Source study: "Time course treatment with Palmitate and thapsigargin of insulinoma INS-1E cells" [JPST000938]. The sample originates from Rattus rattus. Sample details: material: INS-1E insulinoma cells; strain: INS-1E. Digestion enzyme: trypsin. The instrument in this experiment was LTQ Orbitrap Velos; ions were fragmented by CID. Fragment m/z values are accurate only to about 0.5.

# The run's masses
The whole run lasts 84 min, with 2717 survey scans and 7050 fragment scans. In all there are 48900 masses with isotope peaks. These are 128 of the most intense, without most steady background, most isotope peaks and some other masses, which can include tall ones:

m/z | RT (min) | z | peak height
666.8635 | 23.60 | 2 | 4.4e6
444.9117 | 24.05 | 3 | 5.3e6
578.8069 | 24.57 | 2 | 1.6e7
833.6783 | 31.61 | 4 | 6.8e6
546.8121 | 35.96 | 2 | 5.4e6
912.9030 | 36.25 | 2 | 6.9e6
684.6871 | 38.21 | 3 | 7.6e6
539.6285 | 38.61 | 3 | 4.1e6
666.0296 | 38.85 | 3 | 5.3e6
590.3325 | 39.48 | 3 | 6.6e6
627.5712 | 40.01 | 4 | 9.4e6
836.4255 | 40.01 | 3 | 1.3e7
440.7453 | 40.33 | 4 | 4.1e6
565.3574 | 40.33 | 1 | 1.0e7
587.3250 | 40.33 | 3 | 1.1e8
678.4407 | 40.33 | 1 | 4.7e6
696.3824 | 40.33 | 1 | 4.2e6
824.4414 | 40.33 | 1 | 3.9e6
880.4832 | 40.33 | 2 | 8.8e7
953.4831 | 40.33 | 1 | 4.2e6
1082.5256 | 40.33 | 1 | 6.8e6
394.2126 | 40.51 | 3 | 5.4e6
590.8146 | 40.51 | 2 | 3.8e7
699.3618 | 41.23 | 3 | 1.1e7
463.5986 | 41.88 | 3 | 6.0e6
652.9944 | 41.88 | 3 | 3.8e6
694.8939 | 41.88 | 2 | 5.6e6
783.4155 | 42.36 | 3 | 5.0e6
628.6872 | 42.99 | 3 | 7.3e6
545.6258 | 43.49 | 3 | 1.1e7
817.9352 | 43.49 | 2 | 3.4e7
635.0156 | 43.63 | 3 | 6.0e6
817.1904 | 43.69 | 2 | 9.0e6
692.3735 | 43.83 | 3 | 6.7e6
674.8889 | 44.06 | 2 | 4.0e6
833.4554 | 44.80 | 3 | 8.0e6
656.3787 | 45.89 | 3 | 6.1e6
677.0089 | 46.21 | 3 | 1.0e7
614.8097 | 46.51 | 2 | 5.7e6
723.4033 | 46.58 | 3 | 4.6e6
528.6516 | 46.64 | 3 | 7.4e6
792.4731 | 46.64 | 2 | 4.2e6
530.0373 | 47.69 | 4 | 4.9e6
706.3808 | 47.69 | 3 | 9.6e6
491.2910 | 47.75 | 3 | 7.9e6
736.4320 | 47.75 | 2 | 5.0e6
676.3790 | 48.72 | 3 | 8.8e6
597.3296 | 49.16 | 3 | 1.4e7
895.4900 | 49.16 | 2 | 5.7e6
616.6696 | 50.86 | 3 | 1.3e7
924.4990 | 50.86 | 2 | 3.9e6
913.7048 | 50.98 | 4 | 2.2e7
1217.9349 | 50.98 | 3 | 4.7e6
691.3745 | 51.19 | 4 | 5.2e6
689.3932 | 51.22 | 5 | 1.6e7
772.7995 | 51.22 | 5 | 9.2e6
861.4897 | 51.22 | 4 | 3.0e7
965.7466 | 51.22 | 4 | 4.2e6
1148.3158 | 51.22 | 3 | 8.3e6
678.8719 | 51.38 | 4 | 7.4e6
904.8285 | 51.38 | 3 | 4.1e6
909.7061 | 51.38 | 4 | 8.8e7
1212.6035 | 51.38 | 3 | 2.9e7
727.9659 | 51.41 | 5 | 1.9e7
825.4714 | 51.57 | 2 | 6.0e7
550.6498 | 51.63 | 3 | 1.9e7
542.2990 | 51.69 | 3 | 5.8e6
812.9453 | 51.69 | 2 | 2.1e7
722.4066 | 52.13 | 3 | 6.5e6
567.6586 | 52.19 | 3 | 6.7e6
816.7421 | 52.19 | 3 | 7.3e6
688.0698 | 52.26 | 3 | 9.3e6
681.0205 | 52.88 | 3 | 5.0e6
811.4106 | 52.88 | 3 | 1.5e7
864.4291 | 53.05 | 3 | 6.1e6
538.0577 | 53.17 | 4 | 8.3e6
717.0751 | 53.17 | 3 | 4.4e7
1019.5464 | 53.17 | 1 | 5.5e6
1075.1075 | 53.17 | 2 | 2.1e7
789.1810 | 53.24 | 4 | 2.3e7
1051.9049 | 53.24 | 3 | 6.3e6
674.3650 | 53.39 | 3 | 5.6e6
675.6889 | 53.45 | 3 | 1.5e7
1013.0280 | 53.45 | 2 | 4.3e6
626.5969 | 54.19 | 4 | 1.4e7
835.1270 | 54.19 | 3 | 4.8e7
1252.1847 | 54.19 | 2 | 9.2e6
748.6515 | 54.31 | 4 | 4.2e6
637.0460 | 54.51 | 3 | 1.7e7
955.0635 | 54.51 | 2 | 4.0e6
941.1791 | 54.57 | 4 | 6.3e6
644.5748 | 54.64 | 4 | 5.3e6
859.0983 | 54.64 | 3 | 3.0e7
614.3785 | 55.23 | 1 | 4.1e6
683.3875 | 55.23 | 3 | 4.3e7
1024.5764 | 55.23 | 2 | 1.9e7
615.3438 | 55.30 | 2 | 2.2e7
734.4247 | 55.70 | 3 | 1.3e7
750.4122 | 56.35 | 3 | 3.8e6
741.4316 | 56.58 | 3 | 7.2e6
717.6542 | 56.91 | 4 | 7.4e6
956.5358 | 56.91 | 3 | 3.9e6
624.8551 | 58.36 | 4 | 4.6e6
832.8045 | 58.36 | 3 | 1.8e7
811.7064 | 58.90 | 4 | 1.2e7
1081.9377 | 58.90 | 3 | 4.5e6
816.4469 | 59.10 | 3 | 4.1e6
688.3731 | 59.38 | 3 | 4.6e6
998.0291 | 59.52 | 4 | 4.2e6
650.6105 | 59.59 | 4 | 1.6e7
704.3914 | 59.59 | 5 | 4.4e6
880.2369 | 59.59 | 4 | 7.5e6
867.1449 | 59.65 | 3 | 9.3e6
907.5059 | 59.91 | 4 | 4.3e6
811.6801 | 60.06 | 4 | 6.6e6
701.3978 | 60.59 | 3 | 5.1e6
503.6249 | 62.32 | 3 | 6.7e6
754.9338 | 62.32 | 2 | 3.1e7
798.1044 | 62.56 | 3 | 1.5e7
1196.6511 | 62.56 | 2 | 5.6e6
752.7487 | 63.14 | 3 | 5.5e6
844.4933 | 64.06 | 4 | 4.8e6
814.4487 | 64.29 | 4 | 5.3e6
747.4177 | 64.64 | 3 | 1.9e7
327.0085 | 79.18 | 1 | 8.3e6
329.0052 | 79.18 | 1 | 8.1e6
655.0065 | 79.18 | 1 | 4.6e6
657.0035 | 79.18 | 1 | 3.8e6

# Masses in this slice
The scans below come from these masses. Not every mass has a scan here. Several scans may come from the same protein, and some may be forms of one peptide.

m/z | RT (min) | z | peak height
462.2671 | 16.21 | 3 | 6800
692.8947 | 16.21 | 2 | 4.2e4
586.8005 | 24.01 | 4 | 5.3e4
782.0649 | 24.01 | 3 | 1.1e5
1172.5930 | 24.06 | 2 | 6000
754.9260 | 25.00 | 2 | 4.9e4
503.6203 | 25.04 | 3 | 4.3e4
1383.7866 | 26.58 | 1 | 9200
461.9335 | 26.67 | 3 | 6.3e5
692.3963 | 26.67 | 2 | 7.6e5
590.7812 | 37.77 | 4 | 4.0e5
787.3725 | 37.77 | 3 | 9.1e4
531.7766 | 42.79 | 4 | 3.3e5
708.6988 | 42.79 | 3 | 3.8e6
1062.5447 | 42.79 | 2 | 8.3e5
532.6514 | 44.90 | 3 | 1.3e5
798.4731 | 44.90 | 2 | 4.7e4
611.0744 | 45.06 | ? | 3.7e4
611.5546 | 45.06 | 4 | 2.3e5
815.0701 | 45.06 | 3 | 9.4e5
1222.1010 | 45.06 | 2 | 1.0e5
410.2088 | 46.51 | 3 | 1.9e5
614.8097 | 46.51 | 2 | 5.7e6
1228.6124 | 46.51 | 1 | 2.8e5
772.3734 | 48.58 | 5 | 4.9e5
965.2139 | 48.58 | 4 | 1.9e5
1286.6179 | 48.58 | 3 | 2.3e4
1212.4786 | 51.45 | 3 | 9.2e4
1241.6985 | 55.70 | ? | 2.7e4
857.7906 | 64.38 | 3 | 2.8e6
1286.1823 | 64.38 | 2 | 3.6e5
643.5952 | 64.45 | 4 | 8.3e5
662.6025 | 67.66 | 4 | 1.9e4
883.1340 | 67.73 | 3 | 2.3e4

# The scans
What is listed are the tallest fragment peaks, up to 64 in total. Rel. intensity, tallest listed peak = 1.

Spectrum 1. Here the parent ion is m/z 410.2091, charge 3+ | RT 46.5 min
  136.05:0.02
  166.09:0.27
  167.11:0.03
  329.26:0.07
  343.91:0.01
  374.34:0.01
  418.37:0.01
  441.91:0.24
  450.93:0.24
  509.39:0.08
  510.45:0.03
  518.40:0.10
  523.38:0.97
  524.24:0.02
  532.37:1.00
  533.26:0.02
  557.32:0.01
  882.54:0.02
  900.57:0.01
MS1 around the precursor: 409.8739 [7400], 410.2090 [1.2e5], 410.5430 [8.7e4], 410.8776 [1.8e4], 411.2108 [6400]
Top hit: [+304.2054]-HDELTYF (0.99)
Protein: Cystatin-B (Cstb, P01041, Rattus norvegicus)
Interpreted peaks: 136.05 [Y immonium], 166.09 [y1], 329.26 [y2], 441.91 [b5-H2O(2+)], 450.93 [b5(2+)], 523.38 [b6-H2O(2+)], 532.37 [b6(2+)], 557.32 [b2], 900.57 [b5]

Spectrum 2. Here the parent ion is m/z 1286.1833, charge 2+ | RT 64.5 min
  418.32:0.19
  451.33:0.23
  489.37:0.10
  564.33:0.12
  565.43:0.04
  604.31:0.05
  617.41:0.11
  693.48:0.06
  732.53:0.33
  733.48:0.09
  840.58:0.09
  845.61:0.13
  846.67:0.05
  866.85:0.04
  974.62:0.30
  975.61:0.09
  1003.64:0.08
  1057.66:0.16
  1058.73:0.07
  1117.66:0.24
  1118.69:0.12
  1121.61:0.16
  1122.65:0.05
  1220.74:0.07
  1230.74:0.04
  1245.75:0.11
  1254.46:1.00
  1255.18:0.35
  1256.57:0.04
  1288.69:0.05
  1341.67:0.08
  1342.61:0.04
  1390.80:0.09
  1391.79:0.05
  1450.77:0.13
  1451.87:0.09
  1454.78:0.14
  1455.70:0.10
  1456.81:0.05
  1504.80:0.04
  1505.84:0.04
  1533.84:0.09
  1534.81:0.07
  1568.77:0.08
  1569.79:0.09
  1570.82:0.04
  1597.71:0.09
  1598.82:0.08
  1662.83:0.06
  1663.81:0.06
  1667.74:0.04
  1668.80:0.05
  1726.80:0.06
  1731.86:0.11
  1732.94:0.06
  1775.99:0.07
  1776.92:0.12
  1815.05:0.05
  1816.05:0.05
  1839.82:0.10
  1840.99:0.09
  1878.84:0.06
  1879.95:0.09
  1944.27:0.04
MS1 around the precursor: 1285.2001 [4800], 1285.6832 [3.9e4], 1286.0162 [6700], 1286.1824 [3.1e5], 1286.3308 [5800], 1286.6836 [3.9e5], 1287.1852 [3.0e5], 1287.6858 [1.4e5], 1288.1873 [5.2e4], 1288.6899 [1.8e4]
Top hit: [+304.2054]-IAQDLEM[+15.9949]YGINYFEIK[+304.2054] (0.99)
Protein: Ezrin (Ezr, P31977, Rattus norvegicus)
Interpreted peaks: 418.32 [b1], 451.33 [y1], 489.37 [b2], 564.33 [y2], 565.43 [y2 M+1], 617.41 [b3], 693.48 [y3], 732.53 [b4], 733.48 [b4 M+1], 840.58 [y4], 845.61 [b5], 846.67 [b5 M+1], 974.62 [b6], 975.61 [b6 M+1], 1003.64 [y5], 1117.66 [y6], 1118.69 [y6 M+1], 1121.61 [b7], 1122.65 [b7 M+1], 1230.74 [y7], 1341.67 [b9], 1342.61 [b9 M+1], 1450.77 [y9], 1451.87 [y9 M+1], 1454.78 [b10], 1455.70 [b10 M+1], 1568.77 [b11], 1569.79 [b11 M+1], 1597.71 [y10], 1598.82 [y10 M+1], 1726.80 [y11], 1731.86 [b12], 1732.94 [b12 M+1], 1878.84 [b13], 1879.95 [b13 M+1]

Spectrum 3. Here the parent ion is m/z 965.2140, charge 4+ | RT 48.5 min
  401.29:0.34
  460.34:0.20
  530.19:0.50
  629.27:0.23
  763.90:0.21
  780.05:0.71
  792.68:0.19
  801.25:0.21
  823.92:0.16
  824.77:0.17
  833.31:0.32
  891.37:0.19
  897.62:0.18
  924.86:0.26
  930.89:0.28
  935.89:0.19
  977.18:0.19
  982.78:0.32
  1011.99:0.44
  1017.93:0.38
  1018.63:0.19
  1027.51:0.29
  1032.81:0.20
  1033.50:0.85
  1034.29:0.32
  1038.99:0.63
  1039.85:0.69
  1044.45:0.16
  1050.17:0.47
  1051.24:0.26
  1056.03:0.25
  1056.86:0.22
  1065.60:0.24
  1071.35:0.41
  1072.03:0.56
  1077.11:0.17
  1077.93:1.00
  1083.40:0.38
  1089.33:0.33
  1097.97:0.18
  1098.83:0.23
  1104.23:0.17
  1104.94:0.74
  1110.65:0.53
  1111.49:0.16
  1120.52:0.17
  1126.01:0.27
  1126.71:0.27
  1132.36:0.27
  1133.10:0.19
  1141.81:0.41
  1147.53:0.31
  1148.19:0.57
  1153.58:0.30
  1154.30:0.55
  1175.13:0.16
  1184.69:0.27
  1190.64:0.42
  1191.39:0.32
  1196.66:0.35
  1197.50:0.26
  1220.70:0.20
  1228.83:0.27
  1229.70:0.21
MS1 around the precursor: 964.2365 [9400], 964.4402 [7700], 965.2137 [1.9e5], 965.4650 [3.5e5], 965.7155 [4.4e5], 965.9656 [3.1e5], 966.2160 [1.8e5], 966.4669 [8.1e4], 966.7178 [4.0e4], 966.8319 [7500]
Top hit: [+42.0106]-SAAEEVDGLGVVRPHYGSVLDNERLTAEEM[+15.9949]DERR (0.90)
Protein: IQ motif containing GTPase activating protein 1 (Predicted), isoform CRA_c (Iqgap1_predicted, A6JCC9, Rattus norvegicus)
Interpreted peaks: 401.29 [b4], 460.34 [y3], 530.19 [b5], 629.27 [b6], 801.25 [b8], 1038.99 [y27(3+)], 1039.85 [y17(2+) or b20(2+)], 1097.97 [b21(2+)], 1153.58 [y30(3+)], 1228.83 [b33(3+)]

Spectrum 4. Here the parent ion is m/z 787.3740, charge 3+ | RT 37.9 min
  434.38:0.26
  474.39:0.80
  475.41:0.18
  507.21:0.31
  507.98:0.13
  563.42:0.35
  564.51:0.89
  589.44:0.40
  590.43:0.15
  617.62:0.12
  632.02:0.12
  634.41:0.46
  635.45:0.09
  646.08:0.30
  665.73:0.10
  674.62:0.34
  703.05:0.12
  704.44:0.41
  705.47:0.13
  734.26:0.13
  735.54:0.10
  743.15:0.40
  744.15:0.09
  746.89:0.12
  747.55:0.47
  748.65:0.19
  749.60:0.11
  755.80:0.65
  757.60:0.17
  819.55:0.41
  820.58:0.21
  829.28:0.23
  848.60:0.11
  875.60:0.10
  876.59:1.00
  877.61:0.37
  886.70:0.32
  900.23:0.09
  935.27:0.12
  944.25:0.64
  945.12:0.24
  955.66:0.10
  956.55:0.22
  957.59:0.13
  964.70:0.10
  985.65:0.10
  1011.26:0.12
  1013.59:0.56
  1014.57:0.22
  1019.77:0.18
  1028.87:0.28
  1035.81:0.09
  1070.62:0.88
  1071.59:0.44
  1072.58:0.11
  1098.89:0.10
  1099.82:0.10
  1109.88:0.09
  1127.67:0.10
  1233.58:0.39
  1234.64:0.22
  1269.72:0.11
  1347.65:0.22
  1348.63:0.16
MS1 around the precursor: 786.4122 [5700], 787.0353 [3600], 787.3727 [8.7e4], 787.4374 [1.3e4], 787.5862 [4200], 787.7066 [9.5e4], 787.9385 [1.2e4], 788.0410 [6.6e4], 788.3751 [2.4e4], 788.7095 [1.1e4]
Top hit: [+304.2054]-EEAIEHNYGGHDDDLSVR (0.99)
Protein: Ubiquitin carboxyl-terminal hydrolase 7 (Usp7, Q4VSI4, Rattus norvegicus)
Interpreted peaks: 434.38 [b1], 474.39 [y4], 475.41 [y4 M+1], 507.21 [y9(2+) or b6(2+)], 563.42 [b2], 564.51 [b7(2+)], 589.44 [y5], 590.43 [y5 M+1], 617.62 [y11(2+)], 634.41 [b3], 635.45 [b3 M+1], 646.08 [b8(2+)], 674.62 [b9(2+) or y12(2+)], 703.05 [b10(2+)], 704.44 [y6], 705.47 [y6 M+1], 743.15 [y13(2+)], 747.55 [b4], 748.65 [b4 M+1], 819.55 [y7], 820.58 [y7 M+1], 829.28 [b12(2+)], 848.60 [a5], 876.59 [b5], 877.61 [b5 M+1], 886.70 [b13(2+)], 944.25 [b14(2+)], 956.55 [y8], 957.59 [y8 M+1], 985.65 [a6], 1013.59 [y9 or b6], 1070.62 [y10], 1071.59 [y10 M+1], 1127.67 [b7], 1233.58 [y11], 1234.64 [y11 M+1], 1347.65 [y12 or b9]

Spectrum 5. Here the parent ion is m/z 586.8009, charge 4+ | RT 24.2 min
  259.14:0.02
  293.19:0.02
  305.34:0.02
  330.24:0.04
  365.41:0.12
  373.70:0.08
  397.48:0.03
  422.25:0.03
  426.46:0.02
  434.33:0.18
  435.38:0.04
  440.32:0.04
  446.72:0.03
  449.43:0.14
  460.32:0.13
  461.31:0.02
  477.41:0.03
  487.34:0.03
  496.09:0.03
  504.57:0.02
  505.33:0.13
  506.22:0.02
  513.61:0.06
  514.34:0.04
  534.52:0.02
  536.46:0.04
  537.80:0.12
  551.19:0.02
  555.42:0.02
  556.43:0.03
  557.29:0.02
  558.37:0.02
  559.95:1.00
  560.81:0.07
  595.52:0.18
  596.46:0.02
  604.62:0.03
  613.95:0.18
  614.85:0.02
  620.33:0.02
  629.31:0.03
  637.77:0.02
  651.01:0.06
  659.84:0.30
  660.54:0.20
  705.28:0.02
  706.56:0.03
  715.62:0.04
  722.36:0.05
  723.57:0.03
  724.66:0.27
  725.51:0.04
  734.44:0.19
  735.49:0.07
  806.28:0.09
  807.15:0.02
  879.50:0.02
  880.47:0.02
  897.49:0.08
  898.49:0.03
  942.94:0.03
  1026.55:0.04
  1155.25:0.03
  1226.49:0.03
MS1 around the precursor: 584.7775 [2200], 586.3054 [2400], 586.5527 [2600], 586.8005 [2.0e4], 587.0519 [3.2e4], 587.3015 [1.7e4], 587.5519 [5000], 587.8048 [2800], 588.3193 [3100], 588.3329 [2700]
Top hit: [+304.2054]-EAN[+0.9840]NYEEAPEK[+304.2054]PTSR (0.80); alternatively [+304.2054]-EANN[+0.9840]YEEAPEK[+304.2054]PTSR (0.15)
The doubt is over which residue is modified.
Protein: Secretogranin-3 (Scg3, P47868, Rattus norvegicus)
Interpreted peaks (top candidate): 434.33 [b1], 435.38 [b1 M+1], 449.43 [b5(2+)], 460.32 [y4], 461.31 [y4 M+1], 487.34 [b2-H2O], 505.33 [b2], 506.22 [b2 M+1], 537.80 [y11(3+)], 559.95 [y7(2+)], 595.52 [y8(2+)], 613.95 [b8(2+)], 620.33 [b3], 659.84 [y9(2+)], 724.66 [y10(2+)], 734.44 [b4], 735.49 [b4 M+1], 806.28 [y11(2+)], 880.47 [b5-NH3], 897.49 [b5], 898.49 [b5 M+1], 942.94 [b11(2+)], 1026.55 [b6], 1226.49 [b8]

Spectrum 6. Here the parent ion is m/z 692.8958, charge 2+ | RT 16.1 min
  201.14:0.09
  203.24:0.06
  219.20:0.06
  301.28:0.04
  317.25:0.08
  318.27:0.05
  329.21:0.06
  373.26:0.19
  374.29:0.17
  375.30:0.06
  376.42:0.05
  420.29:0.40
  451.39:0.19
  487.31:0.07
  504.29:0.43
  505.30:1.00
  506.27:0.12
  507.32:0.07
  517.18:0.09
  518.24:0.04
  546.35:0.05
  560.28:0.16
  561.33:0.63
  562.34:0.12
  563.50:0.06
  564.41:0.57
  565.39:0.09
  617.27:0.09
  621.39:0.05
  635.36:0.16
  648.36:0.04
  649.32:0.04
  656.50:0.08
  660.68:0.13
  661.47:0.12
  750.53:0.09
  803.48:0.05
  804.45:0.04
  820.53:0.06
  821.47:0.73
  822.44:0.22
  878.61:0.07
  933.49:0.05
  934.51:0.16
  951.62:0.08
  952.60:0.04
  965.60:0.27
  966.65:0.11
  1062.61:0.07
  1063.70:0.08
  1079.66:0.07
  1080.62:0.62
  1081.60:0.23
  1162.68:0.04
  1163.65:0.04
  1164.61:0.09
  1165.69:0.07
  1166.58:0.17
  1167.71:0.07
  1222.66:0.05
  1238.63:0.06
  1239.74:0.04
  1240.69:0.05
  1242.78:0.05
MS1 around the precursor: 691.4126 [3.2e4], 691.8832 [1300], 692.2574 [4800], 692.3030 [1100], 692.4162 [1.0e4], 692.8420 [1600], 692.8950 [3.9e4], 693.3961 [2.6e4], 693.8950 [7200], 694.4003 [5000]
Top hit: [+304.2054]-DSQADLK[+304.2054] (0.95)
Protein: Probable JmjC domain-containing histone demethylation protein 2C (Jmjd1c, A0A8I5ZN85, Rattus norvegicus)
Interpreted peaks: 420.29 [b1], 451.39 [y1], 507.32 [b2], 546.35 [y2-H2O], 564.41 [y2], 565.39 [y2 M+1], 617.27 [b3-H2O], 635.36 [b3], 750.53 [y4], 803.48 [b5-H2O], 821.47 [b5], 822.44 [b5 M+1], 878.61 [y5], 934.51 [b6], 965.60 [y6], 966.65 [y6 M+1]

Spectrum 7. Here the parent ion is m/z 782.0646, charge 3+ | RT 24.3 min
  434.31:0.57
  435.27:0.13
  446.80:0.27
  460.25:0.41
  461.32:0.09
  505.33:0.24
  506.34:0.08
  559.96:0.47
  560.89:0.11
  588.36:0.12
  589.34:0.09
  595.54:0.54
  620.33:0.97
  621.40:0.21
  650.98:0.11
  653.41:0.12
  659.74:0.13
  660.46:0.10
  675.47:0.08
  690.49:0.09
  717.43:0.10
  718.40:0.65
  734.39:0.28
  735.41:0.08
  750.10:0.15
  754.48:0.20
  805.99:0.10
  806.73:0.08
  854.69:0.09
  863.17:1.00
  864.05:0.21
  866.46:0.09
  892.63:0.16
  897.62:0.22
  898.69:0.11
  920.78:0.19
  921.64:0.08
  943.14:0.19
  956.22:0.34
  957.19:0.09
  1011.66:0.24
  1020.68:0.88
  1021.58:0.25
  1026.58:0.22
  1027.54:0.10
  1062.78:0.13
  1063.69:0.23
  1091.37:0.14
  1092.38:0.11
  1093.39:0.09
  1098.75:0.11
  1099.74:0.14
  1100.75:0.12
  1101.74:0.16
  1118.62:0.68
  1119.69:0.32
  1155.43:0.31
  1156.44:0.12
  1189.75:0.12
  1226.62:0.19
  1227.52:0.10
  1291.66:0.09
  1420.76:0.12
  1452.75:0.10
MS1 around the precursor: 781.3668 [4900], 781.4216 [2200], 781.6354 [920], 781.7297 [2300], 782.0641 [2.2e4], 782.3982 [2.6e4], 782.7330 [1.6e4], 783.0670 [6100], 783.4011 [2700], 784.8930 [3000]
Top hit: [+304.2054]-EAN[+0.9840]NYEEAPEK[+304.2054]PTSR (0.95)
Protein: Secretogranin-3 (Scg3, P47868, Rattus norvegicus)
Interpreted peaks: 434.31 [b1], 435.27 [b1 M+1], 446.80 [y5(2+)], 460.25 [y4], 461.32 [y4 M+1], 505.33 [b2], 506.34 [b2 M+1], 559.96 [y7(2+)], 595.54 [y8(2+)], 620.33 [b3], 621.40 [b3 M+1], 653.41 [b9-H2O(2+)], 734.39 [b4], 735.41 [b4 M+1], 805.99 [y11(2+)], 863.17 [y12(2+)], 892.63 [y5], 920.78 [y13(2+)], 943.14 [b11(2+)], 956.22 [y14(2+)], 1021.58 [y6], 1026.58 [b6], 1027.54 [b6 M+1], 1118.62 [y7], 1119.69 [y7 M+1], 1155.43 [b7], 1156.44 [b7 M+1], 1189.75 [y8], 1226.62 [b8], 1227.52 [b8 M+1], 1452.75 [b10]

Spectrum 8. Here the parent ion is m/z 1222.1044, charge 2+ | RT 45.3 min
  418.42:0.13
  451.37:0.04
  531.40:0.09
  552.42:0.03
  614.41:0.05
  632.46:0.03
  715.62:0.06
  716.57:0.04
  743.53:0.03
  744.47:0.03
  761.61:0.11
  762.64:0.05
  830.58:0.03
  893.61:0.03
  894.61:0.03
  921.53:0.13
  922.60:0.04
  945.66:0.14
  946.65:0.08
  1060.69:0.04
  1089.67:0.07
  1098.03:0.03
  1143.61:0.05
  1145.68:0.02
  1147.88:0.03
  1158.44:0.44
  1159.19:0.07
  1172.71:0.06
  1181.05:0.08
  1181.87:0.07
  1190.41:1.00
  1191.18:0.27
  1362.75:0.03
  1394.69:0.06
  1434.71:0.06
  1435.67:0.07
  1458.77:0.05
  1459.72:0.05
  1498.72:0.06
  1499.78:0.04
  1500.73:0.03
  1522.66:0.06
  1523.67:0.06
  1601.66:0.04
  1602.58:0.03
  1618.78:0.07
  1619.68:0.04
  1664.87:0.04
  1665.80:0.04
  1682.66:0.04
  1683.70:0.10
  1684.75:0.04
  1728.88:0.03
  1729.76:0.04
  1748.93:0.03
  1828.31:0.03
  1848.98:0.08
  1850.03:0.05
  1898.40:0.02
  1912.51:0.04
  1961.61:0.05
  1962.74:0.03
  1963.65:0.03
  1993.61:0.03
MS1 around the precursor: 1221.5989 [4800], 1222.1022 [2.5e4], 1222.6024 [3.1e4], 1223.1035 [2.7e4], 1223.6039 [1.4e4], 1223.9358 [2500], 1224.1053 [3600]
Top hit: [+304.2054]-LLTEC[+57.0215]PAM[+15.9949]M[+15.9949]DTEYTK[+304.2054] (0.99)
Protein: Exportin-2 (Cse1l, A0ABK0L107, Rattus norvegicus)
Interpreted peaks: 418.42 [b1], 451.37 [y1], 531.40 [b2], 552.42 [y2], 614.41 [b3-H2O], 632.46 [b3], 715.62 [y3], 743.53 [b4-H2O], 761.61 [b4], 762.64 [b4 M+1], 893.61 [a5], 921.53 [b5], 922.60 [b5 M+1], 945.66 [y5], 946.65 [y5 M+1], 1060.69 [y6], 1089.67 [b7], 1498.72 [b10], 1499.78 [b10 M+1], 1522.66 [y10], 1523.67 [y10 M+1], 1664.87 [y11-H2O], 1682.66 [y11], 1728.88 [b12]

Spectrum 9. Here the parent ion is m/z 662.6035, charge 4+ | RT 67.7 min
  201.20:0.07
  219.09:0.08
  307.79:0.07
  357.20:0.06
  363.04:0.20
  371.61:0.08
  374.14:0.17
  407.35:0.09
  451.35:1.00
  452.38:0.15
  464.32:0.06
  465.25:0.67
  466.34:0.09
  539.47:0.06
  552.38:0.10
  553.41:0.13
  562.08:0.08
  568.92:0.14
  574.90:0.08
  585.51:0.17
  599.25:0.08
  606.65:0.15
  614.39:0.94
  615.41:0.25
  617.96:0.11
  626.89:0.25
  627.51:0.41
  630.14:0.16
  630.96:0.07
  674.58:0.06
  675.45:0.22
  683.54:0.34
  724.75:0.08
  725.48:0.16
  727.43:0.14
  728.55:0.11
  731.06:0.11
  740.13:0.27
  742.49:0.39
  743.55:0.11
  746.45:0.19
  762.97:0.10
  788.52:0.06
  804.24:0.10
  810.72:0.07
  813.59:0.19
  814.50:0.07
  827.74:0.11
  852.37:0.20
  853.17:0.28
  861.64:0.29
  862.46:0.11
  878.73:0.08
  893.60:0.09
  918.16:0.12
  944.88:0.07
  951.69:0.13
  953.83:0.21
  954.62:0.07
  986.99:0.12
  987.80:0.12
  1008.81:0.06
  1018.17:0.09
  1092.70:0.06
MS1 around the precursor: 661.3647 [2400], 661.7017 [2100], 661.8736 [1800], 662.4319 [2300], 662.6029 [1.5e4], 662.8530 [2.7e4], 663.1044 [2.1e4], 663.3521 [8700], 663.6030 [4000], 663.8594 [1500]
Top hit: [+304.2054]-C[+57.0215]PLAM[+15.9949]TEELLQDLAQYK[+304.2054] (0.99)
Protein: Protein SDA1 homolog (Sdad1, Q5XIQ5, Rattus norvegicus)
Interpreted peaks: 307.79 [y2(2+)], 407.35 [y4(2+)], 451.35 [y1], 452.38 [y1 M+1], 465.25 [b1], 466.34 [b1 M+1], 585.51 [y7(2+)], 614.39 [y2], 615.41 [y2 M+1], 617.96 [b8-H2O(2+)], 626.89 [b8(2+)], 674.58 [b9-H2O(2+)], 675.45 [b3], 683.54 [b9(2+)], 725.48 [y3-NH3], 731.06 [b10-H2O(2+)], 740.13 [b10(2+)], 742.49 [y3], 743.55 [y3 M+1], 746.45 [b4], 762.97 [y10(2+)], 804.24 [b11(2+)], 813.59 [y4], 814.50 [y4 M+1], 827.74 [y11(2+)], 861.64 [b12(2+)], 893.60 [b5], 918.16 [b13(2+)], 951.69 [y13(2+)], 953.83 [b14(2+)], 986.99 [y14(2+)]

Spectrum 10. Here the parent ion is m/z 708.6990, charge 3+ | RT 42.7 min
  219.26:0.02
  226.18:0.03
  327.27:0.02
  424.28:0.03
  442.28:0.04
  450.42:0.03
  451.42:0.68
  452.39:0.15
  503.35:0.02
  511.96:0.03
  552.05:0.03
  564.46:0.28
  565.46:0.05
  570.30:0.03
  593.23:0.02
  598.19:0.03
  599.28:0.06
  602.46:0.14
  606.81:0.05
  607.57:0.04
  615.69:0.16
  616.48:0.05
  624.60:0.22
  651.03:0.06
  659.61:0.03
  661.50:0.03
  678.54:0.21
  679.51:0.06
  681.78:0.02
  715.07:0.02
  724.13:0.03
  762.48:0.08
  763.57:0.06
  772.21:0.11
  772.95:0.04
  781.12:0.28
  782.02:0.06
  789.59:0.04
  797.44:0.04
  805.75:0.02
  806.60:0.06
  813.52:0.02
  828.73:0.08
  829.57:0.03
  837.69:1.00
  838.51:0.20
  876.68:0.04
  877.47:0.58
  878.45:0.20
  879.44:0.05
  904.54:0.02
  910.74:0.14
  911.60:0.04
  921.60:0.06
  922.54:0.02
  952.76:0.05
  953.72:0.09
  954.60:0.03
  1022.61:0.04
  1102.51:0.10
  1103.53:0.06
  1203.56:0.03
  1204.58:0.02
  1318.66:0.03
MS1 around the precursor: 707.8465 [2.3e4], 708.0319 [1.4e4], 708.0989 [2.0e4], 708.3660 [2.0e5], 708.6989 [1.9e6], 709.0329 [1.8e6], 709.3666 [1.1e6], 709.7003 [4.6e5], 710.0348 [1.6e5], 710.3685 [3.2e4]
Top hit: [+304.2054]-FM[+15.9949]YDPQTDQNIK[+304.2054] (0.99)
Protein: Ubiquitin carboxyl-terminal hydrolase 7 (Usp7, Q4VSI4, Rattus norvegicus)
Interpreted peaks: 424.28 [a1], 451.42 [y1], 511.96 [y6(2+)], 564.46 [y2], 565.46 [y2 M+1], 602.46 [b7(2+)], 615.69 [y8-H2O(2+)], 624.60 [y8(2+)], 661.50 [y3-NH3], 678.54 [y3], 679.51 [y3 M+1], 762.48 [b3], 772.21 [b10-H2O(2+)], 781.12 [b10(2+)], 789.59 [y4-NH3], 806.60 [y4], 828.73 [b11-H2O(2+) or y11-NH3(2+)], 837.69 [b11(2+)], 877.47 [b4], 878.45 [b4 M+1], 904.54 [y5-NH3], 921.60 [y5], 922.54 [y5 M+1], 1022.61 [y6], 1102.51 [b6], 1103.53 [b6 M+1], 1203.56 [b7], 1204.58 [b7 M+1], 1318.66 [b8]

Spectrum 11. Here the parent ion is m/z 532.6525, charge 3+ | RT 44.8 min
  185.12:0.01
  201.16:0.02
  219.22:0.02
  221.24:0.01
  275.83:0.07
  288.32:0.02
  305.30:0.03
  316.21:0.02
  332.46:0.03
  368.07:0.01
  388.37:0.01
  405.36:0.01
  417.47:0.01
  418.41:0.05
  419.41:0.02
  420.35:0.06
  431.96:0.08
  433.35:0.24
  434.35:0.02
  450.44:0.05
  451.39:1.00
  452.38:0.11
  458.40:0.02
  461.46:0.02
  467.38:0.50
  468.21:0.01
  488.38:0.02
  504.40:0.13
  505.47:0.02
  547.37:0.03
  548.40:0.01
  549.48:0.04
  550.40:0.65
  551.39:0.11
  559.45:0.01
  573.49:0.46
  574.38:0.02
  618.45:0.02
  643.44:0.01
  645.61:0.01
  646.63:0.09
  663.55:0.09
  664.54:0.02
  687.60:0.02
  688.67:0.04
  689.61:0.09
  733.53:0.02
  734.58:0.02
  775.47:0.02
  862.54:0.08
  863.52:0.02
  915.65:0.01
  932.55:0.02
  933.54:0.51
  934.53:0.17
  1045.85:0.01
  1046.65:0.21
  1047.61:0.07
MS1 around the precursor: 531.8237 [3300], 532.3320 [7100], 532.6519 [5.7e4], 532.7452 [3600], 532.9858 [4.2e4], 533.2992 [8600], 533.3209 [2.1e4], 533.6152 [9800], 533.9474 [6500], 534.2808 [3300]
Top hit: [+304.2054]-IEAN[+0.9840]EALVK[+304.2054] (0.98)
Protein: ATP synthase F(1) complex subunit delta, mitochondrial (Atp5f1d, P35434, Rattus norvegicus)
Interpreted peaks: 275.83 [y2(2+)], 332.46 [y3(2+)], 418.41 [b1], 431.96 [b5(2+)], 433.35 [y1-H2O], 451.39 [y1], 452.38 [y1 M+1], 467.38 [b6(2+)], 547.37 [b2], 548.40 [b2 M+1], 550.40 [y2], 551.39 [y2 M+1], 573.49 [b8(2+)], 663.55 [y3], 664.54 [y3 M+1], 734.58 [y4], 862.54 [b5], 933.54 [b6], 934.53 [b6 M+1], 1046.65 [b7], 1047.61 [b7 M+1]

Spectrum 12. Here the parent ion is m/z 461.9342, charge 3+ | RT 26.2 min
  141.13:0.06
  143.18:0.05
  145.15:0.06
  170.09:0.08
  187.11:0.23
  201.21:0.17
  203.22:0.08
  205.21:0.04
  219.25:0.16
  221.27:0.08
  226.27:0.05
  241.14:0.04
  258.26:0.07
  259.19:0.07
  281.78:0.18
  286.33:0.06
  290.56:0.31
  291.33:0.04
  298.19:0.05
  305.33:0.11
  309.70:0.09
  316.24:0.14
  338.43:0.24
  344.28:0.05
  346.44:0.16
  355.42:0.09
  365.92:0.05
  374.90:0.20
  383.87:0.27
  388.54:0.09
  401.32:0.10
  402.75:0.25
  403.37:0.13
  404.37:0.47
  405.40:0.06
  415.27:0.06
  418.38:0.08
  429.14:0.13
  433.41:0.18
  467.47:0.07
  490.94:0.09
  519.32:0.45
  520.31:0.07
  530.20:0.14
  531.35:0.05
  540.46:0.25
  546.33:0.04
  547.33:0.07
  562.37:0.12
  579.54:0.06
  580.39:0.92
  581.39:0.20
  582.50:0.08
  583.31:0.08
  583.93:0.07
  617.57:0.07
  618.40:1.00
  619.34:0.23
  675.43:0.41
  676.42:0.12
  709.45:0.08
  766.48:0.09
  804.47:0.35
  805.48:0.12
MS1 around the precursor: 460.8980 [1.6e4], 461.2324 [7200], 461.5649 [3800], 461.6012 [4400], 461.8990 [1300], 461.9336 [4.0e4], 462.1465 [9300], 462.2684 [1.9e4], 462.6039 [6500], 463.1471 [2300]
Top hit: [+304.2054]-VDVGEEK[+304.2054] (0.99)
Protein: Cystatin-B (Cstb, P01041, Rattus norvegicus)
Interpreted peaks: 226.27 [y1(2+)], 338.43 [b4(2+)], 355.42 [y3(2+)], 374.90 [y4-H2O(2+)], 383.87 [y4(2+)], 402.75 [b5(2+)], 404.37 [b1], 405.40 [b1 M+1], 433.41 [y5(2+) or y1-H2O], 490.94 [y6(2+)], 519.32 [b2], 520.31 [b2 M+1], 562.37 [y2-H2O], 580.39 [y2], 581.39 [y2 M+1], 618.40 [b3], 619.34 [b3 M+1], 675.43 [b4], 676.42 [b4 M+1], 709.45 [y3], 766.48 [y4], 804.47 [b5], 805.48 [b5 M+1]

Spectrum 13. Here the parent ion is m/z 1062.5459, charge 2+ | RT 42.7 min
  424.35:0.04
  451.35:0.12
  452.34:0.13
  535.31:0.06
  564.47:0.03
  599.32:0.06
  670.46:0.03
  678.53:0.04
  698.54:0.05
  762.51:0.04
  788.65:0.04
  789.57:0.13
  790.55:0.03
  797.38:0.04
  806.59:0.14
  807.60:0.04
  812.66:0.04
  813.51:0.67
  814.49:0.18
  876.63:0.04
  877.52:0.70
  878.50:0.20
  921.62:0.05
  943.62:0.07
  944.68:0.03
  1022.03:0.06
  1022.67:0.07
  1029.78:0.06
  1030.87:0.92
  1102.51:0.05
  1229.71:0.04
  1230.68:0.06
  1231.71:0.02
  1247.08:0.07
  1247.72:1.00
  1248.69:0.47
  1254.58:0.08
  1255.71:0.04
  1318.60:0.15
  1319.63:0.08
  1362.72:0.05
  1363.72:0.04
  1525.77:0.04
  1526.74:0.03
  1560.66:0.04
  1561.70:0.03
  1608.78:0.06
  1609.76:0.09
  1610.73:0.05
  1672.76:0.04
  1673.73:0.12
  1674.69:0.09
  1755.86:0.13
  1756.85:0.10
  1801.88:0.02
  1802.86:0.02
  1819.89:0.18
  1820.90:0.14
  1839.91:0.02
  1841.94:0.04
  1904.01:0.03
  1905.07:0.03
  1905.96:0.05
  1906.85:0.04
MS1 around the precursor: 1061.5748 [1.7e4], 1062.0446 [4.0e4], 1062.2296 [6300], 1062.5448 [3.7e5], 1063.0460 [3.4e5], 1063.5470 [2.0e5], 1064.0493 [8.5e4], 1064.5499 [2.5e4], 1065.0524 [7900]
The same neutral mass as scan 10, at another charge and at about the same time. Recurring here: scan 10's b6, b8, y1, y2, y3, y4, y5 and y6.
Top hit: [+304.2054]-FM[+15.9949]YDPQTDQNIK[+304.2054] (0.99)
Protein: Ubiquitin carboxyl-terminal hydrolase 7 (Usp7, Q4VSI4, Rattus norvegicus)
Interpreted peaks: 424.35 [a1], 451.35 [y1], 452.34 [b1], 564.47 [y2], 599.32 [b2], 678.53 [y3], 762.51 [b3], 789.57 [y4-NH3], 790.55 [y4-NH3 M+1], 806.59 [y4], 807.60 [y4 M+1], 877.52 [b4], 878.50 [b4 M+1], 921.62 [y5], 1022.67 [y6], 1102.51 [b6], 1229.71 [y8-H2O], 1230.68 [y8-NH3], 1231.71 [y8-NH3 M+1], 1247.72 [y8], 1248.69 [y8 M+1], 1318.60 [b8], 1319.63 [b8 M+1], 1362.72 [y9], 1363.72 [y9 M+1], 1525.77 [y10], 1526.74 [y10 M+1], 1560.66 [b10], 1561.70 [b10 M+1], 1672.76 [y11], 1673.73 [b11], 1674.69 [b11 M+1]

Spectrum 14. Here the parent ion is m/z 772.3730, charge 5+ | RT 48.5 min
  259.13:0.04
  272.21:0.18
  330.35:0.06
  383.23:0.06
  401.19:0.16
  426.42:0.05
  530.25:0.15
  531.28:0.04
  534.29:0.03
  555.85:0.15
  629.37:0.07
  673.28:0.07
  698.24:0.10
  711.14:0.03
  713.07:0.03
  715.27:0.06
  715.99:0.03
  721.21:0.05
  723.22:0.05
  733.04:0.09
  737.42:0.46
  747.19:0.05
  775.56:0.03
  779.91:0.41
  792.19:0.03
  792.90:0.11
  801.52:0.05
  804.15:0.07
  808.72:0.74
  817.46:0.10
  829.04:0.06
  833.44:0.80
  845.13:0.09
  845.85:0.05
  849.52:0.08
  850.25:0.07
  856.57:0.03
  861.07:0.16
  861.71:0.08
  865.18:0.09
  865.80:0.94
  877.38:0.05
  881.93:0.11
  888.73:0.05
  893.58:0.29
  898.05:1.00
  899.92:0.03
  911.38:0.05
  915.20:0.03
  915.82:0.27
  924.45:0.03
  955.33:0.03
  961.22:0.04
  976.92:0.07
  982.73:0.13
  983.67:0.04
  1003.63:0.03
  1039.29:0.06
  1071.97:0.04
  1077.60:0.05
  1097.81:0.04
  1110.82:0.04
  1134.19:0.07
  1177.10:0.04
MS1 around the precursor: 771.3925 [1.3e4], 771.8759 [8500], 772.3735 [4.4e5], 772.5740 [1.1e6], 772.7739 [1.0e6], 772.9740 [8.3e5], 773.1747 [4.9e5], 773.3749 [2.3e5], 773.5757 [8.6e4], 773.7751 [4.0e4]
Same neutral mass as scan 3, at another charge and at about the same time. The peaks in common include that scan's b4, b5, b6, b8 and b21(2+).
Top hit: [+42.0106]-SAAEEVDGLGVVRPHYGSVLDNERLTAEEM[+15.9949]DERR (0.90)
Protein: IQ motif containing GTPase activating protein 1 (Predicted), isoform CRA_c (Iqgap1_predicted, A6JCC9, Rattus norvegicus)
Interpreted peaks: 272.21 [b3], 383.23 [b4-H2O], 401.19 [b4], 530.25 [b5], 531.28 [b5 M+1], 629.37 [b6], 801.52 [b8], 845.13 [y21(3+)], 865.18 [b24(3+)], 1097.81 [b21(2+)]

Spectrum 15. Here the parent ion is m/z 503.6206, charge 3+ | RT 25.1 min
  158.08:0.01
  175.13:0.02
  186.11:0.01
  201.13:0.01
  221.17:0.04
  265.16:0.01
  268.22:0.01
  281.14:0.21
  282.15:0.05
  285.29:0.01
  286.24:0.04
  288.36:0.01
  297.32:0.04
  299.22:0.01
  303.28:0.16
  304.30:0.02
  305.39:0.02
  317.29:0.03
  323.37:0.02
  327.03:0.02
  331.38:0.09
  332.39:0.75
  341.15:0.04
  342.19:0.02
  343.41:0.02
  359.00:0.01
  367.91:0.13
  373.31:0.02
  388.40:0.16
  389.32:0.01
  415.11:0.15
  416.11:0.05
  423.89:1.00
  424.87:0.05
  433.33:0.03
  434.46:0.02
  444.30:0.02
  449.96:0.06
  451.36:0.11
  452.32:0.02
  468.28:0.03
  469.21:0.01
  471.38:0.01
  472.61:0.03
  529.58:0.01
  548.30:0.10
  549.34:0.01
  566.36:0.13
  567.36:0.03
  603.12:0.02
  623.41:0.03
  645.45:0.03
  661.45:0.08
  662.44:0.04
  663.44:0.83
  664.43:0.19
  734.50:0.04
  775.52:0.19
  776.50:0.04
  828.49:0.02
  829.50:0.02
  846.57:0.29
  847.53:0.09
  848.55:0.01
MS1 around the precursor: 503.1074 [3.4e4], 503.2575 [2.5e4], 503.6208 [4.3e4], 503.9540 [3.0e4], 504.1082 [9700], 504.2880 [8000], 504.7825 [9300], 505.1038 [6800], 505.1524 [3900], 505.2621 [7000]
Top hit: [+304.2054]-GADINAPDK[+304.2054] (0.99)
Protein: Myotrophin (Mtpn, P62775, Rattus norvegicus)
Interpreted peaks: 331.38 [b4(2+)], 332.39 [y3(2+)], 367.91 [y4(2+)], 388.40 [b5(2+)], 423.89 [b6(2+)], 451.36 [y1], 452.32 [y1 M+1], 548.30 [b3], 549.34 [b3 M+1], 566.36 [y2], 567.36 [y2 M+1], 645.45 [y3-H2O], 661.45 [b4], 662.44 [b4 M+1], 663.44 [y3], 664.43 [y3 M+1], 734.50 [y4], 775.52 [b5], 776.50 [b5 M+1], 828.49 [b6-H2O], 829.50 [b6-NH3], 846.57 [b6], 847.53 [b6 M+1]

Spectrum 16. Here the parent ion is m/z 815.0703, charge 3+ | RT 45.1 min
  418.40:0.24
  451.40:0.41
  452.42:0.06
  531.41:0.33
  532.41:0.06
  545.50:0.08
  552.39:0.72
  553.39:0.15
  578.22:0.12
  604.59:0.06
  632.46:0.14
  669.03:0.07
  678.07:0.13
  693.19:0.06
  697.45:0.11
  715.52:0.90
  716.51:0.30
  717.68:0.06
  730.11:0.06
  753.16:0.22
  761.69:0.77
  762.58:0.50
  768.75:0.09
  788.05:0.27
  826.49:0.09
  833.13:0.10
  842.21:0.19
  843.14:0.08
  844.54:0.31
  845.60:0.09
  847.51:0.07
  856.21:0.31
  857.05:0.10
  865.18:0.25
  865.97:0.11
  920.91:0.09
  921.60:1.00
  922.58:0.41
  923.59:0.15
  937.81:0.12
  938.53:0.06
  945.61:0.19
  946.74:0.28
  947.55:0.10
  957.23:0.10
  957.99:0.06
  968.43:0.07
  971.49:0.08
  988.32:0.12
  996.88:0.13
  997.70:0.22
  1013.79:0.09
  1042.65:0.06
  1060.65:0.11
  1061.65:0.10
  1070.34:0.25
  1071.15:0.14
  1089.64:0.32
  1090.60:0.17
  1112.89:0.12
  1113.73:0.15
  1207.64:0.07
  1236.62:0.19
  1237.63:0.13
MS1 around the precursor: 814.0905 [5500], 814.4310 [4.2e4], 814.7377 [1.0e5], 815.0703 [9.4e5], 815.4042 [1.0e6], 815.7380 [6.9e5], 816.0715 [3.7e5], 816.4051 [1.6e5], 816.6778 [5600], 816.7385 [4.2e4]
Same neutral mass as scan 8, at another charge and at about the same time. Shared peaks include scan 8's b3, b5, b7, y1, y2, y3, y5 and y6.
Top hit: [+304.2054]-LLTEC[+57.0215]PAM[+15.9949]M[+15.9949]DTEYTK[+304.2054] (0.99)
Protein: Exportin-2 (Cse1l, A0ABK0L107, Rattus norvegicus)
Interpreted peaks: 418.40 [b1], 451.40 [y1], 452.42 [y1 M+1], 531.41 [b2], 532.41 [b2 M+1], 545.50 [b7(2+)], 552.39 [y2], 553.39 [y2 M+1], 632.46 [b3], 669.03 [y8-H2O(2+)], 678.07 [y8(2+)], 697.45 [y3-H2O], 715.52 [y3], 716.51 [y3 M+1], 761.69 [b4 or y10(2+)], 833.13 [y11-H2O(2+)], 842.21 [y11(2+)], 844.54 [y4], 845.60 [y4 M+1], 856.21 [b12-H2O(2+)], 865.18 [b12(2+)], 921.60 [b5], 922.58 [b5 M+1], 945.61 [y5], 946.74 [b13(2+)], 957.23 [y13(2+)], 1013.79 [y14(2+)], 1042.65 [y6-H2O], 1060.65 [y6], 1089.64 [b7], 1090.60 [b7 M+1], 1207.64 [y7], 1236.62 [b8], 1237.63 [b8 M+1]

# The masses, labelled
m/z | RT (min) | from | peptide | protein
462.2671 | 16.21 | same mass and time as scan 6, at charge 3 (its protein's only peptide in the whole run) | [+304.2054]-DSQADLK[+304.2054] | Jmjd1c (rests on one peptide)
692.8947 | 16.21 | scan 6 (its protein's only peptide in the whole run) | [+304.2054]-DSQADLK[+304.2054] | Jmjd1c (rests on one peptide)
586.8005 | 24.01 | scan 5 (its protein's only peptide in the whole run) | [+304.2054]-EAN[+0.9840]NYEEAPEK[+304.2054]PTSR (site uncertain) | Scg3 (rests on one peptide)
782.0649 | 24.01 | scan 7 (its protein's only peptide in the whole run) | [+304.2054]-EAN[+0.9840]NYEEAPEK[+304.2054]PTSR | Scg3 (rests on one peptide)
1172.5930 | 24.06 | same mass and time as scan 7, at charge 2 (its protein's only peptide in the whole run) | [+304.2054]-EAN[+0.9840]NYEEAPEK[+304.2054]PTSR | Scg3 (rests on one peptide)
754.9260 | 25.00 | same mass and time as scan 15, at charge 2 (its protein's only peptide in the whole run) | [+304.2054]-GADINAPDK[+304.2054] | Mtpn (rests on one peptide)
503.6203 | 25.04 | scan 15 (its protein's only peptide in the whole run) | [+304.2054]-GADINAPDK[+304.2054] | Mtpn (rests on one peptide)
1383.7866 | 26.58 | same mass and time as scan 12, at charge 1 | [+304.2054]-VDVGEEK[+304.2054] | Cstb
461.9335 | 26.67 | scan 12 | [+304.2054]-VDVGEEK[+304.2054] | Cstb
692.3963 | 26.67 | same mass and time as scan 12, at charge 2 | [+304.2054]-VDVGEEK[+304.2054] | Cstb
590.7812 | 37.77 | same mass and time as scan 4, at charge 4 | [+304.2054]-EEAIEHNYGGHDDDLSVR | Usp7
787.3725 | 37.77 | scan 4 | [+304.2054]-EEAIEHNYGGHDDDLSVR | Usp7
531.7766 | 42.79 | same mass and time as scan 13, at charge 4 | [+304.2054]-FM[+15.9949]YDPQTDQNIK[+304.2054] | Usp7
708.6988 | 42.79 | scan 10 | [+304.2054]-FM[+15.9949]YDPQTDQNIK[+304.2054] | Usp7
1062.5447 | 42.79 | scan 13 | [+304.2054]-FM[+15.9949]YDPQTDQNIK[+304.2054] | Usp7
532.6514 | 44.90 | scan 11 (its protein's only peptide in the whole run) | [+304.2054]-IEAN[+0.9840]EALVK[+304.2054] | Atp5f1d (rests on one peptide)
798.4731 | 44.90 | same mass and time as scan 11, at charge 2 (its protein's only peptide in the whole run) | [+304.2054]-IEAN[+0.9840]EALVK[+304.2054] | Atp5f1d (rests on one peptide)
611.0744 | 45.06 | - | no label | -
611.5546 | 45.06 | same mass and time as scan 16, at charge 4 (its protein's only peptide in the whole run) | [+304.2054]-LLTEC[+57.0215]PAM[+15.9949]M[+15.9949]DTEYTK[+304.2054] | Cse1l (rests on one peptide)
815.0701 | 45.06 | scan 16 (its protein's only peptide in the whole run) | [+304.2054]-LLTEC[+57.0215]PAM[+15.9949]M[+15.9949]DTEYTK[+304.2054] | Cse1l (rests on one peptide)
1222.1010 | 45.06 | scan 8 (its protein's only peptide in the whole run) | [+304.2054]-LLTEC[+57.0215]PAM[+15.9949]M[+15.9949]DTEYTK[+304.2054] | Cse1l (rests on one peptide)
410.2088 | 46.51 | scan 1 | [+304.2054]-HDELTYF | Cstb
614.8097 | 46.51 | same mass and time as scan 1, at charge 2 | [+304.2054]-HDELTYF | Cstb
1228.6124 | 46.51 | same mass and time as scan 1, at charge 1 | [+304.2054]-HDELTYF | Cstb
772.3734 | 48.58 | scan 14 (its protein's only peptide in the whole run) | [+42.0106]-SAAEEVDGLGVVRPHYGSVLDNERLTAEEM[+15.9949]DERR | IQ motif containing GTPase activating protein 1 (Predicted), isoform CRA_c (A6JCC9) (rests on one peptide)
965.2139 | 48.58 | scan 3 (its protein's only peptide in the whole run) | [+42.0106]-SAAEEVDGLGVVRPHYGSVLDNERLTAEEM[+15.9949]DERR | IQ motif containing GTPase activating protein 1 (Predicted), isoform CRA_c (A6JCC9) (rests on one peptide)
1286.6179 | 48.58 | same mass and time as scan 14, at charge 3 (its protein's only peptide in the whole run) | [+42.0106]-SAAEEVDGLGVVRPHYGSVLDNERLTAEEM[+15.9949]DERR | IQ motif containing GTPase activating protein 1 (Predicted), isoform CRA_c (A6JCC9) (rests on one peptide)
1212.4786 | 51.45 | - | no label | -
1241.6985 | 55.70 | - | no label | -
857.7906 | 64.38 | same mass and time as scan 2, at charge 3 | [+304.2054]-IAQDLEM[+15.9949]YGINYFEIK[+304.2054] | Ezr
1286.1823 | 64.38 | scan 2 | [+304.2054]-IAQDLEM[+15.9949]YGINYFEIK[+304.2054] | Ezr
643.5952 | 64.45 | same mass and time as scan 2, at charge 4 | [+304.2054]-IAQDLEM[+15.9949]YGINYFEIK[+304.2054] | Ezr
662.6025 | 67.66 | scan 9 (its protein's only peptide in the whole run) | [+304.2054]-C[+57.0215]PLAM[+15.9949]TEELLQDLAQYK[+304.2054] | Sdad1 (rests on one peptide)
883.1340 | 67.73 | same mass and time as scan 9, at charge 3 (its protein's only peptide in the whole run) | [+304.2054]-C[+57.0215]PLAM[+15.9949]TEELLQDLAQYK[+304.2054] | Sdad1 (rests on one peptide)

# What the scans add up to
- Scans 1 and 12: 2 peptides of Cystatin-B (Cstb, P01041, Rattus norvegicus). These scans cover residues 57-63 and 92-98 of its 98 residues.
- Scans 4, 10 and 13: 2 peptides of Ubiquitin carboxyl-terminal hydrolase 7 (Usp7, Q4VSI4, Rattus norvegicus). These scans cover residues 410-421 and 492-509 of its 1103 residues.